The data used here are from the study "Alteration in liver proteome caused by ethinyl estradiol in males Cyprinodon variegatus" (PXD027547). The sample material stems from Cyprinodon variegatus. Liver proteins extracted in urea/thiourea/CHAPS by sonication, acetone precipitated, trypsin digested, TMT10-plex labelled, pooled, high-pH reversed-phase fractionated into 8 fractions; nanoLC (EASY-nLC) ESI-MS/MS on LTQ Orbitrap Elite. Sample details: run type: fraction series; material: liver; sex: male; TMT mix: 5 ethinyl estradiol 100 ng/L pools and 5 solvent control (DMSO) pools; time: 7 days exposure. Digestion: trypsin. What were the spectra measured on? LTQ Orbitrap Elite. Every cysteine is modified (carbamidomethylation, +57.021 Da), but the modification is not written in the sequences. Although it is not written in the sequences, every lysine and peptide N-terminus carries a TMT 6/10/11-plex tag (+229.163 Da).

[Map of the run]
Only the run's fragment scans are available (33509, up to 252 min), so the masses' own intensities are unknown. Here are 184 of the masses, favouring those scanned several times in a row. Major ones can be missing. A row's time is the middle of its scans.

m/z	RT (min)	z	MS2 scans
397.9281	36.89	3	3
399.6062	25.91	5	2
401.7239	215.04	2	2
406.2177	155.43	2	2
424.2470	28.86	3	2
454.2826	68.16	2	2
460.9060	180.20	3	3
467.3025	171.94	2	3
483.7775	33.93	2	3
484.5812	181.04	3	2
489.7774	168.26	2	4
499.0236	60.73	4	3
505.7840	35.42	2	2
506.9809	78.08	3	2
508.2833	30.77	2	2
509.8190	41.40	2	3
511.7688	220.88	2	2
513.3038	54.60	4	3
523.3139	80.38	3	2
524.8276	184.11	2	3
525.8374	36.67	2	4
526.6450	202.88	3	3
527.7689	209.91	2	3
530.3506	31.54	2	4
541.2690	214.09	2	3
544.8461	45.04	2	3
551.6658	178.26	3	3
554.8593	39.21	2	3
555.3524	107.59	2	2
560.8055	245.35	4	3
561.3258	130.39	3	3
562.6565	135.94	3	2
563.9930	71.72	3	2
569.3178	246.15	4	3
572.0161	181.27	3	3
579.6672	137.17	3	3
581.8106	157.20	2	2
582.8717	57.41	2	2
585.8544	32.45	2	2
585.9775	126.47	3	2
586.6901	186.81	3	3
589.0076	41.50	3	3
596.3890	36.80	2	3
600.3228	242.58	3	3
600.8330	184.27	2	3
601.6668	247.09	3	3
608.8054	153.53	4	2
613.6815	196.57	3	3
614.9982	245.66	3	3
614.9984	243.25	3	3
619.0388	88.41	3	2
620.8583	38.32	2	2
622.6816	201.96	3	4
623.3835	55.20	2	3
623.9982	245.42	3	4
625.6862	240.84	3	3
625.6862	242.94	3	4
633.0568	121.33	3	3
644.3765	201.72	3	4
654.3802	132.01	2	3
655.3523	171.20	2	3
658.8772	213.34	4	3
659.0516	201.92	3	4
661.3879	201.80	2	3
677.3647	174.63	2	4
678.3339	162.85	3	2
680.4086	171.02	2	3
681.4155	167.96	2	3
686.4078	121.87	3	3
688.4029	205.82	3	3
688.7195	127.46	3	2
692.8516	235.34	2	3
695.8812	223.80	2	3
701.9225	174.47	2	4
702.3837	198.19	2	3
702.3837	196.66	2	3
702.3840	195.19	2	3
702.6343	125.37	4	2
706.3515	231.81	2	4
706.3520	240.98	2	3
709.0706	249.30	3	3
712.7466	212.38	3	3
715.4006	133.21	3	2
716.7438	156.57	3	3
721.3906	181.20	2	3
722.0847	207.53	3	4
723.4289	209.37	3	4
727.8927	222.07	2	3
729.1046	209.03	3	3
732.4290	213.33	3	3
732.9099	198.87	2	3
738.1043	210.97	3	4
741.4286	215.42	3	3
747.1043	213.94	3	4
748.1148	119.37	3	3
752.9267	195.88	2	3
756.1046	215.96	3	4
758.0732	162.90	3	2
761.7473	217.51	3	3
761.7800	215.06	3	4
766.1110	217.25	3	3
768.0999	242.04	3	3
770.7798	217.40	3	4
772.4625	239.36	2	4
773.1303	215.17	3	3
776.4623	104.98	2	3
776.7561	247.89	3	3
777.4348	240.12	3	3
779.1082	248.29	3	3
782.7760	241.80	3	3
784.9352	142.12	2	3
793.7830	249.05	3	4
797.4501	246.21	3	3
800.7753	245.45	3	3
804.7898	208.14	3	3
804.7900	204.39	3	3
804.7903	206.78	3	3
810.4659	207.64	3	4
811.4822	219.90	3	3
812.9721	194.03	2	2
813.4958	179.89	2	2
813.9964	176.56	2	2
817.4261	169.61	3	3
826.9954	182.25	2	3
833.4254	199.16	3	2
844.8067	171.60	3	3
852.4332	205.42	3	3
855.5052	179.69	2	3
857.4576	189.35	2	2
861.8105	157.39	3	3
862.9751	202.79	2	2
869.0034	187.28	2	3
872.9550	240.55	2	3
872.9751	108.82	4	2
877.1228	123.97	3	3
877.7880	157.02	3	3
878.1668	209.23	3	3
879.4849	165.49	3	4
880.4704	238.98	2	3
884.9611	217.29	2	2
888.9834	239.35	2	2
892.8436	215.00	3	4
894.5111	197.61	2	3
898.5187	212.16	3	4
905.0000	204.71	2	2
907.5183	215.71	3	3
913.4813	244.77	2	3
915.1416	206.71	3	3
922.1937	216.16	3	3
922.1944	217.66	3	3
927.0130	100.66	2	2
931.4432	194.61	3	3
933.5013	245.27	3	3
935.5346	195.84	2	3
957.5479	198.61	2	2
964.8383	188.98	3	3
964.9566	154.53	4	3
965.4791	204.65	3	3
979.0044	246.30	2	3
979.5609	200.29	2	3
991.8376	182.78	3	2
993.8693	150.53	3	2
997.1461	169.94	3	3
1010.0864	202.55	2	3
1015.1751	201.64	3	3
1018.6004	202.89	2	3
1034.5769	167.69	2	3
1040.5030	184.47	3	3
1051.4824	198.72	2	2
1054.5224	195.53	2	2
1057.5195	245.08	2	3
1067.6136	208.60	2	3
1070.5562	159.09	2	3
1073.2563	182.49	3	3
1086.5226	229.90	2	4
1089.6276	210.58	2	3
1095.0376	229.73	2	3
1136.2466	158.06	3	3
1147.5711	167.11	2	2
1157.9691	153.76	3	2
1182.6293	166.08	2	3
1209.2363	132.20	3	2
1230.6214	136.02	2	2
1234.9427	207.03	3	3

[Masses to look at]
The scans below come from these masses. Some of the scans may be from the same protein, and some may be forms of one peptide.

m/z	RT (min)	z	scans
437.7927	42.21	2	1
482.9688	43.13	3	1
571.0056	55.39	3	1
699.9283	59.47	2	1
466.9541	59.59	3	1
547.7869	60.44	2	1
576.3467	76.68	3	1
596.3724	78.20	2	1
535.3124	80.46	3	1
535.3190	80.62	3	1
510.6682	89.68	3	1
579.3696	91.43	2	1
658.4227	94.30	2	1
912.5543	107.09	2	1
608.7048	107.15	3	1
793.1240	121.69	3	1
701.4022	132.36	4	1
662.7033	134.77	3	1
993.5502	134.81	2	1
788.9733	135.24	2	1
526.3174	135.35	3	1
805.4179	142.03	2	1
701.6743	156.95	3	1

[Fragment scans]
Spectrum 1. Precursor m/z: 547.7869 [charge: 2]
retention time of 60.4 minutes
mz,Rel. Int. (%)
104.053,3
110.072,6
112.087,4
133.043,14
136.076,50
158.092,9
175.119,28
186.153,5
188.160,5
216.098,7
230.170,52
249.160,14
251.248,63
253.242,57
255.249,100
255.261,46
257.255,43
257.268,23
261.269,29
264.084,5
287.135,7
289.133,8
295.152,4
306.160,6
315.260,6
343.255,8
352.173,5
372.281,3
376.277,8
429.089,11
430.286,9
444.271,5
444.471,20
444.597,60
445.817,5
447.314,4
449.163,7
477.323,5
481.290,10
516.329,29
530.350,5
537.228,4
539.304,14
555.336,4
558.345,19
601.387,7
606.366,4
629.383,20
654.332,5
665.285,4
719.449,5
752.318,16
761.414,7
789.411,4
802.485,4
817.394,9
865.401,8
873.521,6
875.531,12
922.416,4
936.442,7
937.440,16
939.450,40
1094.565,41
Best match: LSQACMR
Estimated confidence: 90%
From: 3-hydroxyisobutyryl-CoA hydrolase (A0A3Q2EJ06)
Explained peaks:
104.053 immonium M
112.087 immonium R-NH3
133.043 immonium C(cam)
158.092 y1-NH3
175.119 y1
230.170 intact tag
289.133 y2-NH3
306.160 y2
315.260 a1
343.255 b1
430.286 b2
449.163 y3-NH3
530.350 a3
537.228 y4
558.345 b3
601.387 a4
629.383 b4
665.285 y5
752.318 y6
761.414 a5
789.411 b5
1094.565 parent

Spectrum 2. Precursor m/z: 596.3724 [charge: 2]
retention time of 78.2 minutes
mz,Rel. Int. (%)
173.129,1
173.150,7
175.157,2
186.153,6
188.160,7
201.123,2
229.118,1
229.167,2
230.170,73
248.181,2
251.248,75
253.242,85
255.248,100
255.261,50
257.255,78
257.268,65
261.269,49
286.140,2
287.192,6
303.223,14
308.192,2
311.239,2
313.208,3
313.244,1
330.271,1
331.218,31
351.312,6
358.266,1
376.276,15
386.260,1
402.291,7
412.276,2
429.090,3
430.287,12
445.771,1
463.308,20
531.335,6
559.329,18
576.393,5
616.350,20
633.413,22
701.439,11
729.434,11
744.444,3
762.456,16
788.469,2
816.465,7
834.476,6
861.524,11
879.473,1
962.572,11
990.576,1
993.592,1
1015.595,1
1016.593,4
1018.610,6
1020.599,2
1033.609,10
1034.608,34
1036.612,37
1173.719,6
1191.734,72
Best match: TVEGLSK
Estimated confidence: 99%
From: Protein disulfide-isomerase A4 (A0A3Q2CL01)
Explained peaks:
230.170 intact tag
286.140 internal VEG
303.223 a1
331.218 b1
358.266 y1-H2O
376.276 y1
402.291 a2
412.276 b2-H2O
430.287 b2
463.308 y2
531.335 a3
559.329 b3
576.393 y3
616.350 b4
633.413 y4
701.439 a5
729.434 b5
744.444 y5-H2O
762.456 y5
788.469 a6
816.465 b6
861.524 y6
1191.734 parent

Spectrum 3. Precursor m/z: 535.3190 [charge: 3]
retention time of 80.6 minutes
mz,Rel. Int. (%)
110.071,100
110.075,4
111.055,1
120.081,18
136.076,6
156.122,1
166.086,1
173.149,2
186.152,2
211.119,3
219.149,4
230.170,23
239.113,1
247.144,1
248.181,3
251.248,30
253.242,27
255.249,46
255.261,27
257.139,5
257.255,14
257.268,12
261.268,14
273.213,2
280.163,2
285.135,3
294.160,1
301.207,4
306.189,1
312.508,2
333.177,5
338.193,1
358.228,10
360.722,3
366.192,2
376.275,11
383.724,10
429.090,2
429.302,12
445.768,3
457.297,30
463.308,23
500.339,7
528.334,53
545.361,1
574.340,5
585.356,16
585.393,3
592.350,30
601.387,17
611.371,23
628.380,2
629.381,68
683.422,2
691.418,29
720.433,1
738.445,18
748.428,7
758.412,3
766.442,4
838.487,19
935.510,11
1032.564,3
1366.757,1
Best match: AGVATHFVESK
Estimated confidence: 90%
From: 3-hydroxyisobutyryl-CoA hydrolase (A0A3Q2EJ06)
Explained peaks:
110.071 immonium H
120.081 immonium F
211.119 internal TH-CO
219.149 internal FV-CO
230.170 intact tag
239.113 internal TH
247.144 internal FV
257.139 internal HF-CO
273.213 a1
285.135 internal HF
301.207 b1
358.228 b2
376.275 y1
383.724 b6(2+)
429.302 a3
457.297 b3
463.308 y2
500.339 a4
528.334 b4
574.340 y3-H2O
592.350 y3
601.387 a5
611.371 b5-H2O
629.381 b5
691.418 y4
738.445 a6
748.428 b6-H2O
766.442 b6
838.487 y5

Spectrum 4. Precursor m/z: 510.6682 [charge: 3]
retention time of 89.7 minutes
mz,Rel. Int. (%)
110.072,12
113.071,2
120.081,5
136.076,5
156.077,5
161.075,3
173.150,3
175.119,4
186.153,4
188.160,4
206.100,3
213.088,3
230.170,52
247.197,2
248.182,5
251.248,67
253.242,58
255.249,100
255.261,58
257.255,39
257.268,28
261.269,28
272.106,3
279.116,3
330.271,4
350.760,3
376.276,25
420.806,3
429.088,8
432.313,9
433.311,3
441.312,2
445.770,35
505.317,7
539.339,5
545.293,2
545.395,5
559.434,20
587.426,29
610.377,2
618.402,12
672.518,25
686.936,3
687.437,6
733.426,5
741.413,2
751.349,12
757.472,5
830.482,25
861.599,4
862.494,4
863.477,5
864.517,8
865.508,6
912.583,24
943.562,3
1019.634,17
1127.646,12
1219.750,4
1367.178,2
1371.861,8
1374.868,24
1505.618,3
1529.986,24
Best match: KIPDLEK
Estimated confidence: 99%
From: 3-hydroxyisobutyryl-CoA hydrolase (A0A3Q2EJ06)
Explained peaks:
230.170 intact tag
350.760 b2(2+)
376.276 y1
505.317 y2
559.434 a1
587.426 b1
618.402 y3
672.518 a2
733.426 y4
830.482 y5
912.583 b4
943.562 y6
1529.986 parent

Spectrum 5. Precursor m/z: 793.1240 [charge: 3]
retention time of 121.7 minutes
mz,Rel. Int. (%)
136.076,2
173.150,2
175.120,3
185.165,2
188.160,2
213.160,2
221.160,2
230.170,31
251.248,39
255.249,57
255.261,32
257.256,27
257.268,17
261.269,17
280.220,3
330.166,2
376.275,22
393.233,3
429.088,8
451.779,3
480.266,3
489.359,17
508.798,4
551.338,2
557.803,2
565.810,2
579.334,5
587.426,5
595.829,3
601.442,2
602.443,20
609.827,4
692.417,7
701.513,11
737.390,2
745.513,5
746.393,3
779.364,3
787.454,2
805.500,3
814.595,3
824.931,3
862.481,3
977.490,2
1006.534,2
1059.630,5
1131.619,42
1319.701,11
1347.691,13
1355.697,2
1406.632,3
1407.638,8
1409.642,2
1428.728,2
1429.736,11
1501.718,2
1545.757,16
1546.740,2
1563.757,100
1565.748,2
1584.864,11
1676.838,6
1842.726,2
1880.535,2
Best match: KWENDSETDIVIIK
Estimated confidence: 99%
From: 3-hydroxyisobutyryl-CoA hydrolase (A0A3Q2EJ06)
Explained peaks:
185.165 internal IV-CO
213.160 internal IV
230.170 intact tag
330.166 internal TDI
376.275 y1
451.779 b3(2+)
489.359 y2
508.798 b4(2+)
557.803 b5-NH3(2+)
587.426 b1
602.443 y3
609.827 b6(2+)
701.513 y4
745.513 a2
787.454 parent-NH3(3+)
814.595 y5
1131.619 b5
1319.701 a7
1347.691 b7
1545.757 b9-H2O
1546.740 b9-NH3
1563.757 b9
1676.838 b10

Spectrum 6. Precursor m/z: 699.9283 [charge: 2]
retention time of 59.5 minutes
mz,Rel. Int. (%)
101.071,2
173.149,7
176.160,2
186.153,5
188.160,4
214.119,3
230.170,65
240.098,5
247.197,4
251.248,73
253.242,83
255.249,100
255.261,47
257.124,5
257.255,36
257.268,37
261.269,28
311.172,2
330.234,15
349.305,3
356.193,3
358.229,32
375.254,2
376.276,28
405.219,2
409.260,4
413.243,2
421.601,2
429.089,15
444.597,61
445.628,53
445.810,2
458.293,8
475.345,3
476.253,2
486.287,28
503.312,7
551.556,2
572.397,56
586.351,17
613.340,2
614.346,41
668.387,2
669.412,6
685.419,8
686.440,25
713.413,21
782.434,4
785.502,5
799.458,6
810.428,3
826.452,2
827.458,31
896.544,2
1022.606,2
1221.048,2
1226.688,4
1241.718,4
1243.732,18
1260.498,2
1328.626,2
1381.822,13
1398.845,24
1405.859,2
Best match: QQQVNPVK
Estimated confidence: 99%
From: Endoplasmic reticulum protein 44 (A0A3Q2GFW5)
Explained peaks:
101.071 immonium Q
230.170 intact tag
311.172 internal VNP
330.234 a1
356.193 internal QQV
358.229 b1
376.276 y1
458.293 a2
475.345 y2
486.287 b2
572.397 y3
586.351 a3
614.346 b3
669.412 y4-NH3
685.419 a4
686.440 y4
713.413 b4
785.502 y5
799.458 a5
810.428 b5-NH3
827.458 b5
896.544 y6-NH3
1398.845 parent

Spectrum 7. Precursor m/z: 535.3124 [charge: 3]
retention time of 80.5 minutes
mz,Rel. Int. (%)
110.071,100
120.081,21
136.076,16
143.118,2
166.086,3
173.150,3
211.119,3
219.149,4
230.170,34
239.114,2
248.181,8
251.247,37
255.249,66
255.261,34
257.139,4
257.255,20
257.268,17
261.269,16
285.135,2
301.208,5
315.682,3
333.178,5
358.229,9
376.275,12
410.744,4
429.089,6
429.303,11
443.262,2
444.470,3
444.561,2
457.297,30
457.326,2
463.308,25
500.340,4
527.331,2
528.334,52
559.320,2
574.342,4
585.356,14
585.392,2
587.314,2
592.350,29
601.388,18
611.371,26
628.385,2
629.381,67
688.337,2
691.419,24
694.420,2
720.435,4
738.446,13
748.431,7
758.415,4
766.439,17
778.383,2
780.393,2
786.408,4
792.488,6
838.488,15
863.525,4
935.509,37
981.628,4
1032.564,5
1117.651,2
The same precursor as scan 3 and at about the same time. Shared peaks include scan 3's b4, b5, b6, y1, y2, y3, y4 and y5.
Best match: AGVATHFVESK
Estimated confidence: 99%
From: 3-hydroxyisobutyryl-CoA hydrolase (A0A3Q2EJ06)
Explained peaks:
110.071 immonium H
120.081 immonium F
211.119 internal TH-CO
230.170 intact tag
239.114 internal TH
257.139 internal HF-CO
285.135 internal HF
301.208 b1
358.229 b2
376.275 y1
410.744 y5-H2O(2+)
429.303 a3
457.297 b3
463.308 y2
500.340 a4
528.334 b4
574.342 y3-H2O
592.350 y3
601.388 a5
611.371 b5-H2O
629.381 b5
691.419 y4
738.446 a6
748.431 b6-H2O
766.439 b6
838.488 y5

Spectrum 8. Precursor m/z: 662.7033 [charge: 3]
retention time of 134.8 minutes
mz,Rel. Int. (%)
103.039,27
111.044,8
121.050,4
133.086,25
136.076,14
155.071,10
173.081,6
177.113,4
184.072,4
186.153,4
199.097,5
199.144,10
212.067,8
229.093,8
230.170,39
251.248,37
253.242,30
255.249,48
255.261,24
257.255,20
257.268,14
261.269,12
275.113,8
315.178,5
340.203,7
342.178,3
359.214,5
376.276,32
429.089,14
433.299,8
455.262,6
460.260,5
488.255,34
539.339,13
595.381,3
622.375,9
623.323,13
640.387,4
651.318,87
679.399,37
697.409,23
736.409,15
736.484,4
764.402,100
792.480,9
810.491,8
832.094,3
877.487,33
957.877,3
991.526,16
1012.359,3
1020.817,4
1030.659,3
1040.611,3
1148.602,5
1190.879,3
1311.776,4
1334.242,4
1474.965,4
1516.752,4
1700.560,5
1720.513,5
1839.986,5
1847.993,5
Best match: EEYLLNNAIGTYK
Estimated confidence: 99%
From: 3-hydroxyisobutyryl-CoA hydrolase (A0A3Q2EJ06)
Explained peaks:
136.076 immonium Y
229.093 internal NN
230.170 intact tag
340.203 y4-H2O(2+)
342.178 internal LNN
359.214 b1
376.276 y1
455.262 internal LLNN
460.260 a2
488.255 b2
539.339 y2
622.375 y3-H2O
623.323 a3
640.387 y3
651.318 b3
679.399 y4-H2O
697.409 y4
736.409 a4
764.402 b4
792.480 y5-H2O
810.491 y5
877.487 b5
991.526 b6

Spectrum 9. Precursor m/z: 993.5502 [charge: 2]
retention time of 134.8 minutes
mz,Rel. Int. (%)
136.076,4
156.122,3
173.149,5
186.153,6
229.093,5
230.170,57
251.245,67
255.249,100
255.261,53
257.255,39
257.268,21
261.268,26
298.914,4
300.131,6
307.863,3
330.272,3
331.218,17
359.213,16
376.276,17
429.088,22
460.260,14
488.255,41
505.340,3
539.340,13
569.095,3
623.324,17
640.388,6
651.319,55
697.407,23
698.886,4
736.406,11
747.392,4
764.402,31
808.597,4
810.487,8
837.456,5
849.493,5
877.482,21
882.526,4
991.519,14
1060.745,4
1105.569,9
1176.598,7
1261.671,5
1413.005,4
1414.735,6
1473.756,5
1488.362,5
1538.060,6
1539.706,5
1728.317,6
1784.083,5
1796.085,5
The same neutral mass as scan 8, at another charge and at about the same time. Recurring here: scan 8's b4, b5, b6, y1, y2, y3, y4 and y5.
Best match: EEYLLNNAIGTYK
Estimated confidence: 99%
From: 3-hydroxyisobutyryl-CoA hydrolase (A0A3Q2EJ06)
Explained peaks:
136.076 immonium Y
230.170 intact tag
300.131 internal NNA
331.218 a1
359.213 b1
376.276 y1
460.260 a2
488.255 b2
539.340 y2
623.324 a3
640.388 y3
651.319 b3
697.407 y4
736.406 a4
764.402 b4
810.487 y5
849.493 a5
877.482 b5
991.519 b6
1105.569 b7
1176.598 b8

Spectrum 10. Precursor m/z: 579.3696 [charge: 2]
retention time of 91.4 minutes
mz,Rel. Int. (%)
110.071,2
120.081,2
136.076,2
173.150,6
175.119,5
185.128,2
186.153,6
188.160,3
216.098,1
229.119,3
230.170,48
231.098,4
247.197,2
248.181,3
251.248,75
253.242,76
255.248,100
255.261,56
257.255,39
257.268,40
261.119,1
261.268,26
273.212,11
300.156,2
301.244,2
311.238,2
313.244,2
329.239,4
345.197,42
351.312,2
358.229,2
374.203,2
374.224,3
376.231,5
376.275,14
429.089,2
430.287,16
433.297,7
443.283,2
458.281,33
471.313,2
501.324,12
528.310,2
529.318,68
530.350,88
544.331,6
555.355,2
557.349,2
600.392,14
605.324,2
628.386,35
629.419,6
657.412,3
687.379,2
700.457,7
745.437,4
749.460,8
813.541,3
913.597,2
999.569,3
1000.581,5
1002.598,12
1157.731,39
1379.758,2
Best match: DLAVPGK
Estimated confidence: 99%
From: Endoplasmic reticulum protein 44 (A0A3Q2GFW5)
Explained peaks:
230.170 intact tag
345.197 b1
376.275 y1
430.287 a2
433.297 y2
458.281 b2
501.324 a3
529.318 b3
530.350 y3
600.392 a4
628.386 b4
629.419 y4
700.457 y5
813.541 y6
1157.731 parent

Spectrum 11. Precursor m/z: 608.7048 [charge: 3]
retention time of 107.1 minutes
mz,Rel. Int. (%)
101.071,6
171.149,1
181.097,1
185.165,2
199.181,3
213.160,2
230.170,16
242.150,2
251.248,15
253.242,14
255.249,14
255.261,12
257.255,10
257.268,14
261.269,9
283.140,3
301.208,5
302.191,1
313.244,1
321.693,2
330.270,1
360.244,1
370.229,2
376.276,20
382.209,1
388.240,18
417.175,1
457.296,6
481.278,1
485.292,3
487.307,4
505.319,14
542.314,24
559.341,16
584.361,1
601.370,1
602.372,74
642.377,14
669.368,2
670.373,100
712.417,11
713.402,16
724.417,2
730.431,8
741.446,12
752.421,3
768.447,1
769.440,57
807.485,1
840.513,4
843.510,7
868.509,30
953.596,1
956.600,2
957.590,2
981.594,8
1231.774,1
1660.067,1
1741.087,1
Best match: ASPGQVVIIQPEK
Estimated confidence: 99%
From: Protein disulfide-isomerase A4 (A0A3Q2CL01)
Explained peaks:
101.071 immonium Q
185.165 internal VI-CO
213.160 internal VI
230.170 intact tag
242.150 internal IQ
283.140 internal PGQ
301.208 b1
360.244 a2
370.229 b2-H2O
376.276 y1
382.209 internal PGQV
388.240 b2
457.296 a3
481.278 internal PGQVV
485.292 b3
487.307 y2-H2O
505.319 y2
542.314 b4
584.361 y3-H2O
602.372 y3
642.377 a5
670.373 b5
712.417 y4-H2O
713.402 y4-NH3
730.431 y4
741.446 a6
752.421 b6-NH3
769.440 b6
840.513 a7
843.510 y5
868.509 b7
953.596 a8
956.600 y6
981.594 b8

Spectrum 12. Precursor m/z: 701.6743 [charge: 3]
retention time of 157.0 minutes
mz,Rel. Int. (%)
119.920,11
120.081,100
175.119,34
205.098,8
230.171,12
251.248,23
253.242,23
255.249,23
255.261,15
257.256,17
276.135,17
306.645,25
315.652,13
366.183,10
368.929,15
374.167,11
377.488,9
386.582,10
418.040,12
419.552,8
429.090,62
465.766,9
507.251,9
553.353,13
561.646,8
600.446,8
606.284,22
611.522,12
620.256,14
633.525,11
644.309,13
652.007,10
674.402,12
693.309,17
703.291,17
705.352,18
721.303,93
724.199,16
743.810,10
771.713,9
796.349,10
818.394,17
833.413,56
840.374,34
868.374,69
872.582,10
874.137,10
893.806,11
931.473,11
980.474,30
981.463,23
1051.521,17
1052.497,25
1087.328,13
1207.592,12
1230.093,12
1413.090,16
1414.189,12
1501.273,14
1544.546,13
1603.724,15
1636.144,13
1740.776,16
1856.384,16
Best match: DDCTFLAAFGAVSQSER
Estimated confidence: 99%
From: Endoplasmic reticulum protein 44 (A0A3Q2GFW5)
Explained peaks:
120.081 immonium F
175.119 y1
205.098 internal FG
230.171 intact tag
276.135 internal AFG
374.167 y3-NH3
606.284 y5
620.256 b3
693.309 a4
703.291 b4-H2O
705.352 y6
721.303 b4
833.413 y8
840.374 a5
868.374 b5
980.474 y9
981.463 b6
1051.521 y10
1052.497 b7

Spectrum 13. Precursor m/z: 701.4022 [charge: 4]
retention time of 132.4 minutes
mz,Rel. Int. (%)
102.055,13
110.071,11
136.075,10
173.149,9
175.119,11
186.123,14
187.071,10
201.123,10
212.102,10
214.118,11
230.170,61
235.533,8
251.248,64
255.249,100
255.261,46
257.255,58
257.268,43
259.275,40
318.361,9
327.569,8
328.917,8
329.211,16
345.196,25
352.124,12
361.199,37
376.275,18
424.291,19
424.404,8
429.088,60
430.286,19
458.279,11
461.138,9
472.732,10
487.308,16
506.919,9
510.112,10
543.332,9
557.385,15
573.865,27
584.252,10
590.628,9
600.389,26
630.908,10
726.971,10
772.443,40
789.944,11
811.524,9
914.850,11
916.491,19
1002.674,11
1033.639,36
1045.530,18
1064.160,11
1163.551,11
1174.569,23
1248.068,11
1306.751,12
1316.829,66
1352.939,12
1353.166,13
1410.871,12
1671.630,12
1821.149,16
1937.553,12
Best match: SLGLGDSGEEVNVGILADGGKK
Estimated confidence: 99%
From: Protein disulfide-isomerase A4 (A0A3Q2CL01)
Explained peaks:
102.055 immonium E
230.170 intact tag
376.275 y1
424.291 y4(2+)
430.286 b2
487.308 b3
573.865 y7(2+)
600.389 b4
772.443 b6
916.491 b8
1033.639 y6
1045.530 b9
1174.569 b10
1316.829 y9

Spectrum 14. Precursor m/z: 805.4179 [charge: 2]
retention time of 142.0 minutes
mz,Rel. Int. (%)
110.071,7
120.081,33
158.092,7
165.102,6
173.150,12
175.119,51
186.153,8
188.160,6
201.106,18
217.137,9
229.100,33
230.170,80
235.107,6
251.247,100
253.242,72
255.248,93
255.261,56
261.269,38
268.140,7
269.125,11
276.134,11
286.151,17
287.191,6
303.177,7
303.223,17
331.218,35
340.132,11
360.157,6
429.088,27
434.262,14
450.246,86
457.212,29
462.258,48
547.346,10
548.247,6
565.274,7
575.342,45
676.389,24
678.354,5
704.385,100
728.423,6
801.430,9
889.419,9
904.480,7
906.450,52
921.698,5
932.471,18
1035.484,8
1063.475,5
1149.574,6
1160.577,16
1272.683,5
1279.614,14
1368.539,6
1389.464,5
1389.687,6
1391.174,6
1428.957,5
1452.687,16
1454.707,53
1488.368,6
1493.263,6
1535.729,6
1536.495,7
Best match: TMLEPMIDFQR
Estimated confidence: 99%
From: Anion exchange protein (A0A3Q2D550)
Explained peaks:
120.081 immonium F
158.092 y1-NH3
175.119 y1
201.106 internal PM-CO
229.100 internal PM
230.170 intact tag
276.134 internal FQ
286.151 y2-NH3
303.177 y2
303.223 a1
331.218 b1
360.157 internal MID
434.262 a2
450.246 y3
457.212 internal PMID
462.258 b2
547.346 a3
548.247 y4-NH3
565.274 y4
575.342 b3
676.389 a4
678.354 y5
704.385 b4
801.430 b5
889.419 y7-NH3
904.480 a6
906.450 y7
932.471 b6
1035.484 y8
1160.577 b8
1279.614 y10

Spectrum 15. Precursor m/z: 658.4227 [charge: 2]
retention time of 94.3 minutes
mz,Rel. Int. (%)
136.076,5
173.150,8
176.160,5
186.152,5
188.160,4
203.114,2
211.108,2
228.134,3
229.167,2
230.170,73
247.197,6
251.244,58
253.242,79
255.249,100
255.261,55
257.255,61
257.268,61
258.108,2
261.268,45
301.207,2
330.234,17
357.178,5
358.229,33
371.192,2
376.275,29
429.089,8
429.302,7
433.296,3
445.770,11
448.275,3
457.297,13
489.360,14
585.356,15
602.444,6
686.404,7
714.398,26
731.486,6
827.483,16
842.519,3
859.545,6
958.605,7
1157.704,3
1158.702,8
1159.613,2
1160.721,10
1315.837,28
Best match: QVQELIK
Estimated confidence: 95%
From: Protein disulfide-isomerase A4 (A0A3Q2CL01)
Explained peaks:
230.170 intact tag
330.234 a1
357.178 internal VQE
358.229 b1
371.192 internal QEL
376.275 y1
429.302 a2
457.297 b2
489.360 y2
585.356 b3
602.444 y3
686.404 a4
714.398 b4
731.486 y4
827.483 b5
842.519 y5-NH3
859.545 y5
958.605 y6
1315.837 parent

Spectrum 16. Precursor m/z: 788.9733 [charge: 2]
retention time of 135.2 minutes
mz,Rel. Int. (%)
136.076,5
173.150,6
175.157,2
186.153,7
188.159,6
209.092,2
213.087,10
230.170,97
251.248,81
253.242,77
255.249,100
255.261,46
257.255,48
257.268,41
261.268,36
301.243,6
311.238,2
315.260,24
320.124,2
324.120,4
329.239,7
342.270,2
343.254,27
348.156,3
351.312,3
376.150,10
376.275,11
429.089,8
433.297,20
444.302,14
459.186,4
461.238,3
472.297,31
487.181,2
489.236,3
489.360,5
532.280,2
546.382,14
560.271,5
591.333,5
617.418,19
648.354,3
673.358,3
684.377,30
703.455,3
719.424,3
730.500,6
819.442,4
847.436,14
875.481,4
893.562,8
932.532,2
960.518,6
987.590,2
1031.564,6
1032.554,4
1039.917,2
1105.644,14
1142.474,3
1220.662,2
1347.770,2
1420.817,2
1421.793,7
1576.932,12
Best match: LEPDYLALGK
Estimated confidence: 99%
From: Protein disulfide-isomerase A4 (A0A3Q2CL01)
Explained peaks:
136.076 immonium Y
230.170 intact tag
315.260 a1
343.254 b1
376.150 internal PDY
376.275 y1
433.297 y2
444.302 a2
472.297 b2
489.236 internal PDYL
546.382 y3
560.271 internal PDYLA
617.418 y4
673.358 internal PDYLAL
684.377 b4
730.500 y5
819.442 a5
847.436 b5
893.562 y6
932.532 a6
960.518 b6
1031.564 b7
1105.644 y8
1576.932 parent

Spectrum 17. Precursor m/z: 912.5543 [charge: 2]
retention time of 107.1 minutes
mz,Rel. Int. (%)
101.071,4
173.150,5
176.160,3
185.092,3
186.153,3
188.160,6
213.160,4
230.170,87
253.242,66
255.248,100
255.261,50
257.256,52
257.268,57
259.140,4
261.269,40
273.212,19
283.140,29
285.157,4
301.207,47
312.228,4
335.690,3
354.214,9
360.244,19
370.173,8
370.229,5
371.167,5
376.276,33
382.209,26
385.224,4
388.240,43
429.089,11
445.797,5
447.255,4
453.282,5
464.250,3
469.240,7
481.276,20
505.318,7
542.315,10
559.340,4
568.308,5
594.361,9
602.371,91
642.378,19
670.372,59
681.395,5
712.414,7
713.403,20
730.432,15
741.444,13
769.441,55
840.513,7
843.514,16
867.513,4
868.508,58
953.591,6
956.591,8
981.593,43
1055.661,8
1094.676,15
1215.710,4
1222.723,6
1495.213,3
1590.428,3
Same neutral mass as scan 11, at another charge and at about the same time. The peaks in common include scan 11's b7, b8, y1, y2, y3, y4, y5 and y6.
Best match: ASPGQVVIIQPEK
Estimated confidence: 99%
From: Protein disulfide-isomerase A4 (A0A3Q2CL01)
Explained peaks:
101.071 immonium Q
185.092 internal SP
213.160 internal VI
230.170 intact tag
273.212 a1
283.140 internal PGQ
285.157 internal GQV
301.207 b1
312.228 internal VVI
360.244 a2
370.173 internal SPGQ
370.229 b2-H2O
376.276 y1
382.209 internal PGQV
388.240 b2
481.276 internal PGQVV
505.318 y2
542.315 b4
594.361 internal PGQVVI
602.371 y3
642.378 a5
670.372 b5
712.414 y4-H2O
713.403 y4-NH3
730.432 y4
741.444 a6
769.441 b6
840.513 a7
843.514 y5
868.508 b7
953.591 a8
956.591 y6
981.593 b8
1055.661 y7
1094.676 b9

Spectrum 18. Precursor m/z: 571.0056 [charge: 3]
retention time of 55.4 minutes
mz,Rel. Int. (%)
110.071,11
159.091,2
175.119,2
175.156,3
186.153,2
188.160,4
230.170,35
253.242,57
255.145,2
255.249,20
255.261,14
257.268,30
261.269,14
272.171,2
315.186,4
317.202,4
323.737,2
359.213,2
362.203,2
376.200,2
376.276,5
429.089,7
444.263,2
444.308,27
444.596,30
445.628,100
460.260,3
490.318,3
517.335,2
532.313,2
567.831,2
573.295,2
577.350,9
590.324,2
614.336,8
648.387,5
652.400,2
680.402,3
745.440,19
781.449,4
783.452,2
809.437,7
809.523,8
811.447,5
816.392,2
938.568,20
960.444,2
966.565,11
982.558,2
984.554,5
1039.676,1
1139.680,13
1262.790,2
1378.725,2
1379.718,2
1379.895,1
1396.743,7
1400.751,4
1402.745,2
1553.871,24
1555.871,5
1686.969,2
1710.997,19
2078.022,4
Best match: SKYEPASNK
Estimated confidence: 90%
From: Protein disulfide-isomerase A4 (A0A3Q2CL01)
Explained peaks:
230.170 intact tag
317.202 b1
376.276 y1
490.318 y2
532.313 b5(2+)
567.831 b6(2+)
577.350 y3
648.387 y4
745.440 y5
809.523 a3
938.568 a4
966.565 b4
1710.997 parent

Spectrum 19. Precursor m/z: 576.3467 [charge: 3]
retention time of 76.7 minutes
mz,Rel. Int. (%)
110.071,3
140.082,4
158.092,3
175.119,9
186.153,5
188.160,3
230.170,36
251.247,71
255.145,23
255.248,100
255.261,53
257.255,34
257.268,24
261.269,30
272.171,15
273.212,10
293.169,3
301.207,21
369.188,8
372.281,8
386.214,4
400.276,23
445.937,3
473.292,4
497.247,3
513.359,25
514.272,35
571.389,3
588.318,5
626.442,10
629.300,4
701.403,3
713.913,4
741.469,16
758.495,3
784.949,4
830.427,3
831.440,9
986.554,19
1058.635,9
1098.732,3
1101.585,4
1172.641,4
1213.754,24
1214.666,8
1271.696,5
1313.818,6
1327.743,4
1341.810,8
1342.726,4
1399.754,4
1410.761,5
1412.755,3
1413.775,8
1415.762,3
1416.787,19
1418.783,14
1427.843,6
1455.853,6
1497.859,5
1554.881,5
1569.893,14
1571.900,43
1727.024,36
Best match: AVLIDKDQNPR
Estimated confidence: 99%
From: 3-hydroxyisobutyryl-CoA hydrolase (A0A3Q2EJ06)
Explained peaks:
158.092 y1-NH3
175.119 y1
230.170 intact tag
255.145 y2-NH3
272.171 y2
273.212 a1
301.207 b1
369.188 y3-NH3
372.281 a2
386.214 y3
400.276 b2
497.247 y4-NH3
513.359 b3
514.272 y4
588.318 internal DKD
626.442 b4
629.300 y5
701.403 internal IDKD
713.913 y10(2+)
741.469 b5
986.554 y6
1098.732 b6
1101.585 y7
1213.754 b7
1214.666 y8
1313.818 a8
1327.743 y9
1341.810 b8
1455.853 b9
1727.024 parent

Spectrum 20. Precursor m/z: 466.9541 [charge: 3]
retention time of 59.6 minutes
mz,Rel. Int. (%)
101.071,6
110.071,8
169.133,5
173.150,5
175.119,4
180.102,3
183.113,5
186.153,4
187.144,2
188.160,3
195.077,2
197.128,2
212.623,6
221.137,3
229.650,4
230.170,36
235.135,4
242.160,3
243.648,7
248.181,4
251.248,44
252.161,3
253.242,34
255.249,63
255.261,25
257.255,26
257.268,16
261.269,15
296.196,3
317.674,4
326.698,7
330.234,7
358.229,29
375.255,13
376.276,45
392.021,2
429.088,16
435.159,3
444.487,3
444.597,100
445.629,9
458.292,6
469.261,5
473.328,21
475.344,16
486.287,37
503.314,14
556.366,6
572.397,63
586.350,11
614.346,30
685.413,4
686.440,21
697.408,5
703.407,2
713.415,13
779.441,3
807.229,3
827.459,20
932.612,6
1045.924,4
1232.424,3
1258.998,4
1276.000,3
The same neutral mass as scan 6, in a different charge state and at about the same time. The peaks in common include that scan's b2, b3, b4, b5, y1, y2, y3 and y4.
Best match: QQQVNPVK
Estimated confidence: 99%
From: Endoplasmic reticulum protein 44 (A0A3Q2GFW5)
Explained peaks:
101.071 immonium Q
230.170 intact tag
330.234 a1
358.229 b1
376.276 y1
458.292 a2
469.261 b2-NH3
475.344 y2
486.287 b2
572.397 y3
586.350 a3
614.346 b3
686.440 y4
713.415 b4
827.459 b5

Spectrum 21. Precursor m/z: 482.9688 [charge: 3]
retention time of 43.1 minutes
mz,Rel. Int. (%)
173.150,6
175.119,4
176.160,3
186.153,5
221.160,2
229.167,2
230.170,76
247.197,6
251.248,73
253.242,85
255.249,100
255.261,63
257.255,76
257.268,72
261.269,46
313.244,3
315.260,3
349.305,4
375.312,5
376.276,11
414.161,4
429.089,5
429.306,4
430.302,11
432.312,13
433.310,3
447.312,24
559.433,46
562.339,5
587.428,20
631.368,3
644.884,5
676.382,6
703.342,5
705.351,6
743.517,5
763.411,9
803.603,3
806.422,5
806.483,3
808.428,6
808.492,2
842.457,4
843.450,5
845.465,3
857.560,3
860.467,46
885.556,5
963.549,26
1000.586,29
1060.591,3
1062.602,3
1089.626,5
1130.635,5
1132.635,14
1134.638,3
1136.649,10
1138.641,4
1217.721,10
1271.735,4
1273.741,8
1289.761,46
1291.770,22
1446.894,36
Best match: KPSNDAK
Estimated confidence: 99%
From: Protein disulfide-isomerase A4 (A0A3Q2CL01)
Explained peaks:
230.170 intact tag
376.276 y1
447.312 y2
559.433 a1
562.339 y3
587.428 b1
676.382 y4
743.517 a3
763.411 y5
842.457 y6-H2O
857.560 a4
860.467 y6
885.556 b4
1000.586 b5
1446.894 parent

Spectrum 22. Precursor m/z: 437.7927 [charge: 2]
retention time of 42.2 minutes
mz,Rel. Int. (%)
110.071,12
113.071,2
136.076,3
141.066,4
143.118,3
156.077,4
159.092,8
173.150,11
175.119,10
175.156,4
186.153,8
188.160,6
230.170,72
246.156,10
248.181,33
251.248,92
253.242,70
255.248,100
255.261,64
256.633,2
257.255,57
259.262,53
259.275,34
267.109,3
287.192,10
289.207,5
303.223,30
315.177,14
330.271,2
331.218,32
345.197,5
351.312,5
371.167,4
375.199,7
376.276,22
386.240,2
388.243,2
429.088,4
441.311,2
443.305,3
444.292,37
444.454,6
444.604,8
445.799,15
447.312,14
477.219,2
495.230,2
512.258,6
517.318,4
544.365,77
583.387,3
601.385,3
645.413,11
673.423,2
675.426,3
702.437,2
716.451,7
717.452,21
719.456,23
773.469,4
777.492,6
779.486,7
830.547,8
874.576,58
Best match: no confident match

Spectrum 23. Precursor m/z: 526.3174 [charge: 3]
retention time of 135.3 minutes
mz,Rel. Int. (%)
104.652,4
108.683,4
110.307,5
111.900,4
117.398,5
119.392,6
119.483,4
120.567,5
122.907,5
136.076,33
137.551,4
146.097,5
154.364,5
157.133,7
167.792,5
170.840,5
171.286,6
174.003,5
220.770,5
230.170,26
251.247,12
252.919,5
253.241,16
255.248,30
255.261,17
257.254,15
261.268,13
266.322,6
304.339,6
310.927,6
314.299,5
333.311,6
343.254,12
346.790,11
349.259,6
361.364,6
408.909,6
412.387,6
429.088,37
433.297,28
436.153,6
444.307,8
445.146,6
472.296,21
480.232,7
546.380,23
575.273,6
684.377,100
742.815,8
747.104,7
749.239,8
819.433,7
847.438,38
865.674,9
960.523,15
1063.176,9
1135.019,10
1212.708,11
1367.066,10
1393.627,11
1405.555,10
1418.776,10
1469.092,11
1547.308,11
Same neutral mass as scan 16, at another charge and at about the same time. Recurring here: that scan's b1, b2, b4, b5, b6, y2 and y3.
Best match: LEPDYLALGK
Estimated confidence: 99%
From: Protein disulfide-isomerase A4 (A0A3Q2CL01)
Explained peaks:
136.076 immonium Y
230.170 intact tag
343.254 b1
433.297 y2
472.296 b2
546.380 y3
684.377 b4
847.438 b5
960.523 b6

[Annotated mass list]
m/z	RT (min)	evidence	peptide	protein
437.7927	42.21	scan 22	no label	-
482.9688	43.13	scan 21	KPSNDAK	Protein disulfide-isomerase A4 (A0A3Q2CL01)
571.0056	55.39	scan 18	SKYEPASNK	Protein disulfide-isomerase A4 (A0A3Q2CL01)
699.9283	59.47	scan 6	QQQVNPVK	Endoplasmic reticulum protein 44 (A0A3Q2GFW5)
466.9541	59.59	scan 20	QQQVNPVK	Endoplasmic reticulum protein 44 (A0A3Q2GFW5)
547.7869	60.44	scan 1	LSQACMR	3-hydroxyisobutyryl-CoA hydrolase (A0A3Q2EJ06)
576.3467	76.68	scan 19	AVLIDKDQNPR	3-hydroxyisobutyryl-CoA hydrolase (A0A3Q2EJ06)
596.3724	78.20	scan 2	TVEGLSK	Protein disulfide-isomerase A4 (A0A3Q2CL01)
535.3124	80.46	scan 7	AGVATHFVESK	3-hydroxyisobutyryl-CoA hydrolase (A0A3Q2EJ06)
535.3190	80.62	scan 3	AGVATHFVESK	3-hydroxyisobutyryl-CoA hydrolase (A0A3Q2EJ06)
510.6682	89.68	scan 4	KIPDLEK	3-hydroxyisobutyryl-CoA hydrolase (A0A3Q2EJ06)
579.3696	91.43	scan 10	DLAVPGK	Endoplasmic reticulum protein 44 (A0A3Q2GFW5)
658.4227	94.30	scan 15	QVQELIK	Protein disulfide-isomerase A4 (A0A3Q2CL01)
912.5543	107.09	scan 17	ASPGQVVIIQPEK	Protein disulfide-isomerase A4 (A0A3Q2CL01)
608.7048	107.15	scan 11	ASPGQVVIIQPEK	Protein disulfide-isomerase A4 (A0A3Q2CL01)
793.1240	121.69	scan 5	KWENDSETDIVIIK	3-hydroxyisobutyryl-CoA hydrolase (A0A3Q2EJ06)
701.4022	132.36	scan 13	SLGLGDSGEEVNVGILADGGKK	Protein disulfide-isomerase A4 (A0A3Q2CL01)
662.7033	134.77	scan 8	EEYLLNNAIGTYK	3-hydroxyisobutyryl-CoA hydrolase (A0A3Q2EJ06)
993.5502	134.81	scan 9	EEYLLNNAIGTYK	3-hydroxyisobutyryl-CoA hydrolase (A0A3Q2EJ06)
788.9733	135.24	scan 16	LEPDYLALGK	Protein disulfide-isomerase A4 (A0A3Q2CL01)
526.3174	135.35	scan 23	LEPDYLALGK	Protein disulfide-isomerase A4 (A0A3Q2CL01)
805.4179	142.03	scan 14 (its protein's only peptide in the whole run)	TMLEPMIDFQR	Anion exchange protein (A0A3Q2D550) (rests on one peptide)
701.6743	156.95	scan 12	DDCTFLAAFGAVSQSER	Endoplasmic reticulum protein 44 (A0A3Q2GFW5)

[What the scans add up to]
- Scans 1, 3, 4, 5, 7, 8, 9 and 19: 6 peptides of 3-hydroxyisobutyryl-CoA hydrolase (A0A3Q2EJ06). These scans cover residues 70-83, 116-128, 206-223, 328-334 and 344-354 of its 382 residues.
- Scans 2, 11, 13, 15, 16, 17, 18, 21 and 23: 7 peptides of Protein disulfide-isomerase A4 (A0A3Q2CL01). These scans cover residues 287-293, 342-354, 357-365, 393-399, 456-477, 553-562 and 615-621 of its 636 residues.
- Scans 6, 10, 12 and 20: 3 peptides of Endoplasmic reticulum protein 44 (A0A3Q2GFW5). These scans cover residues 139-146, 188-204 and 338-344 of its 410 residues.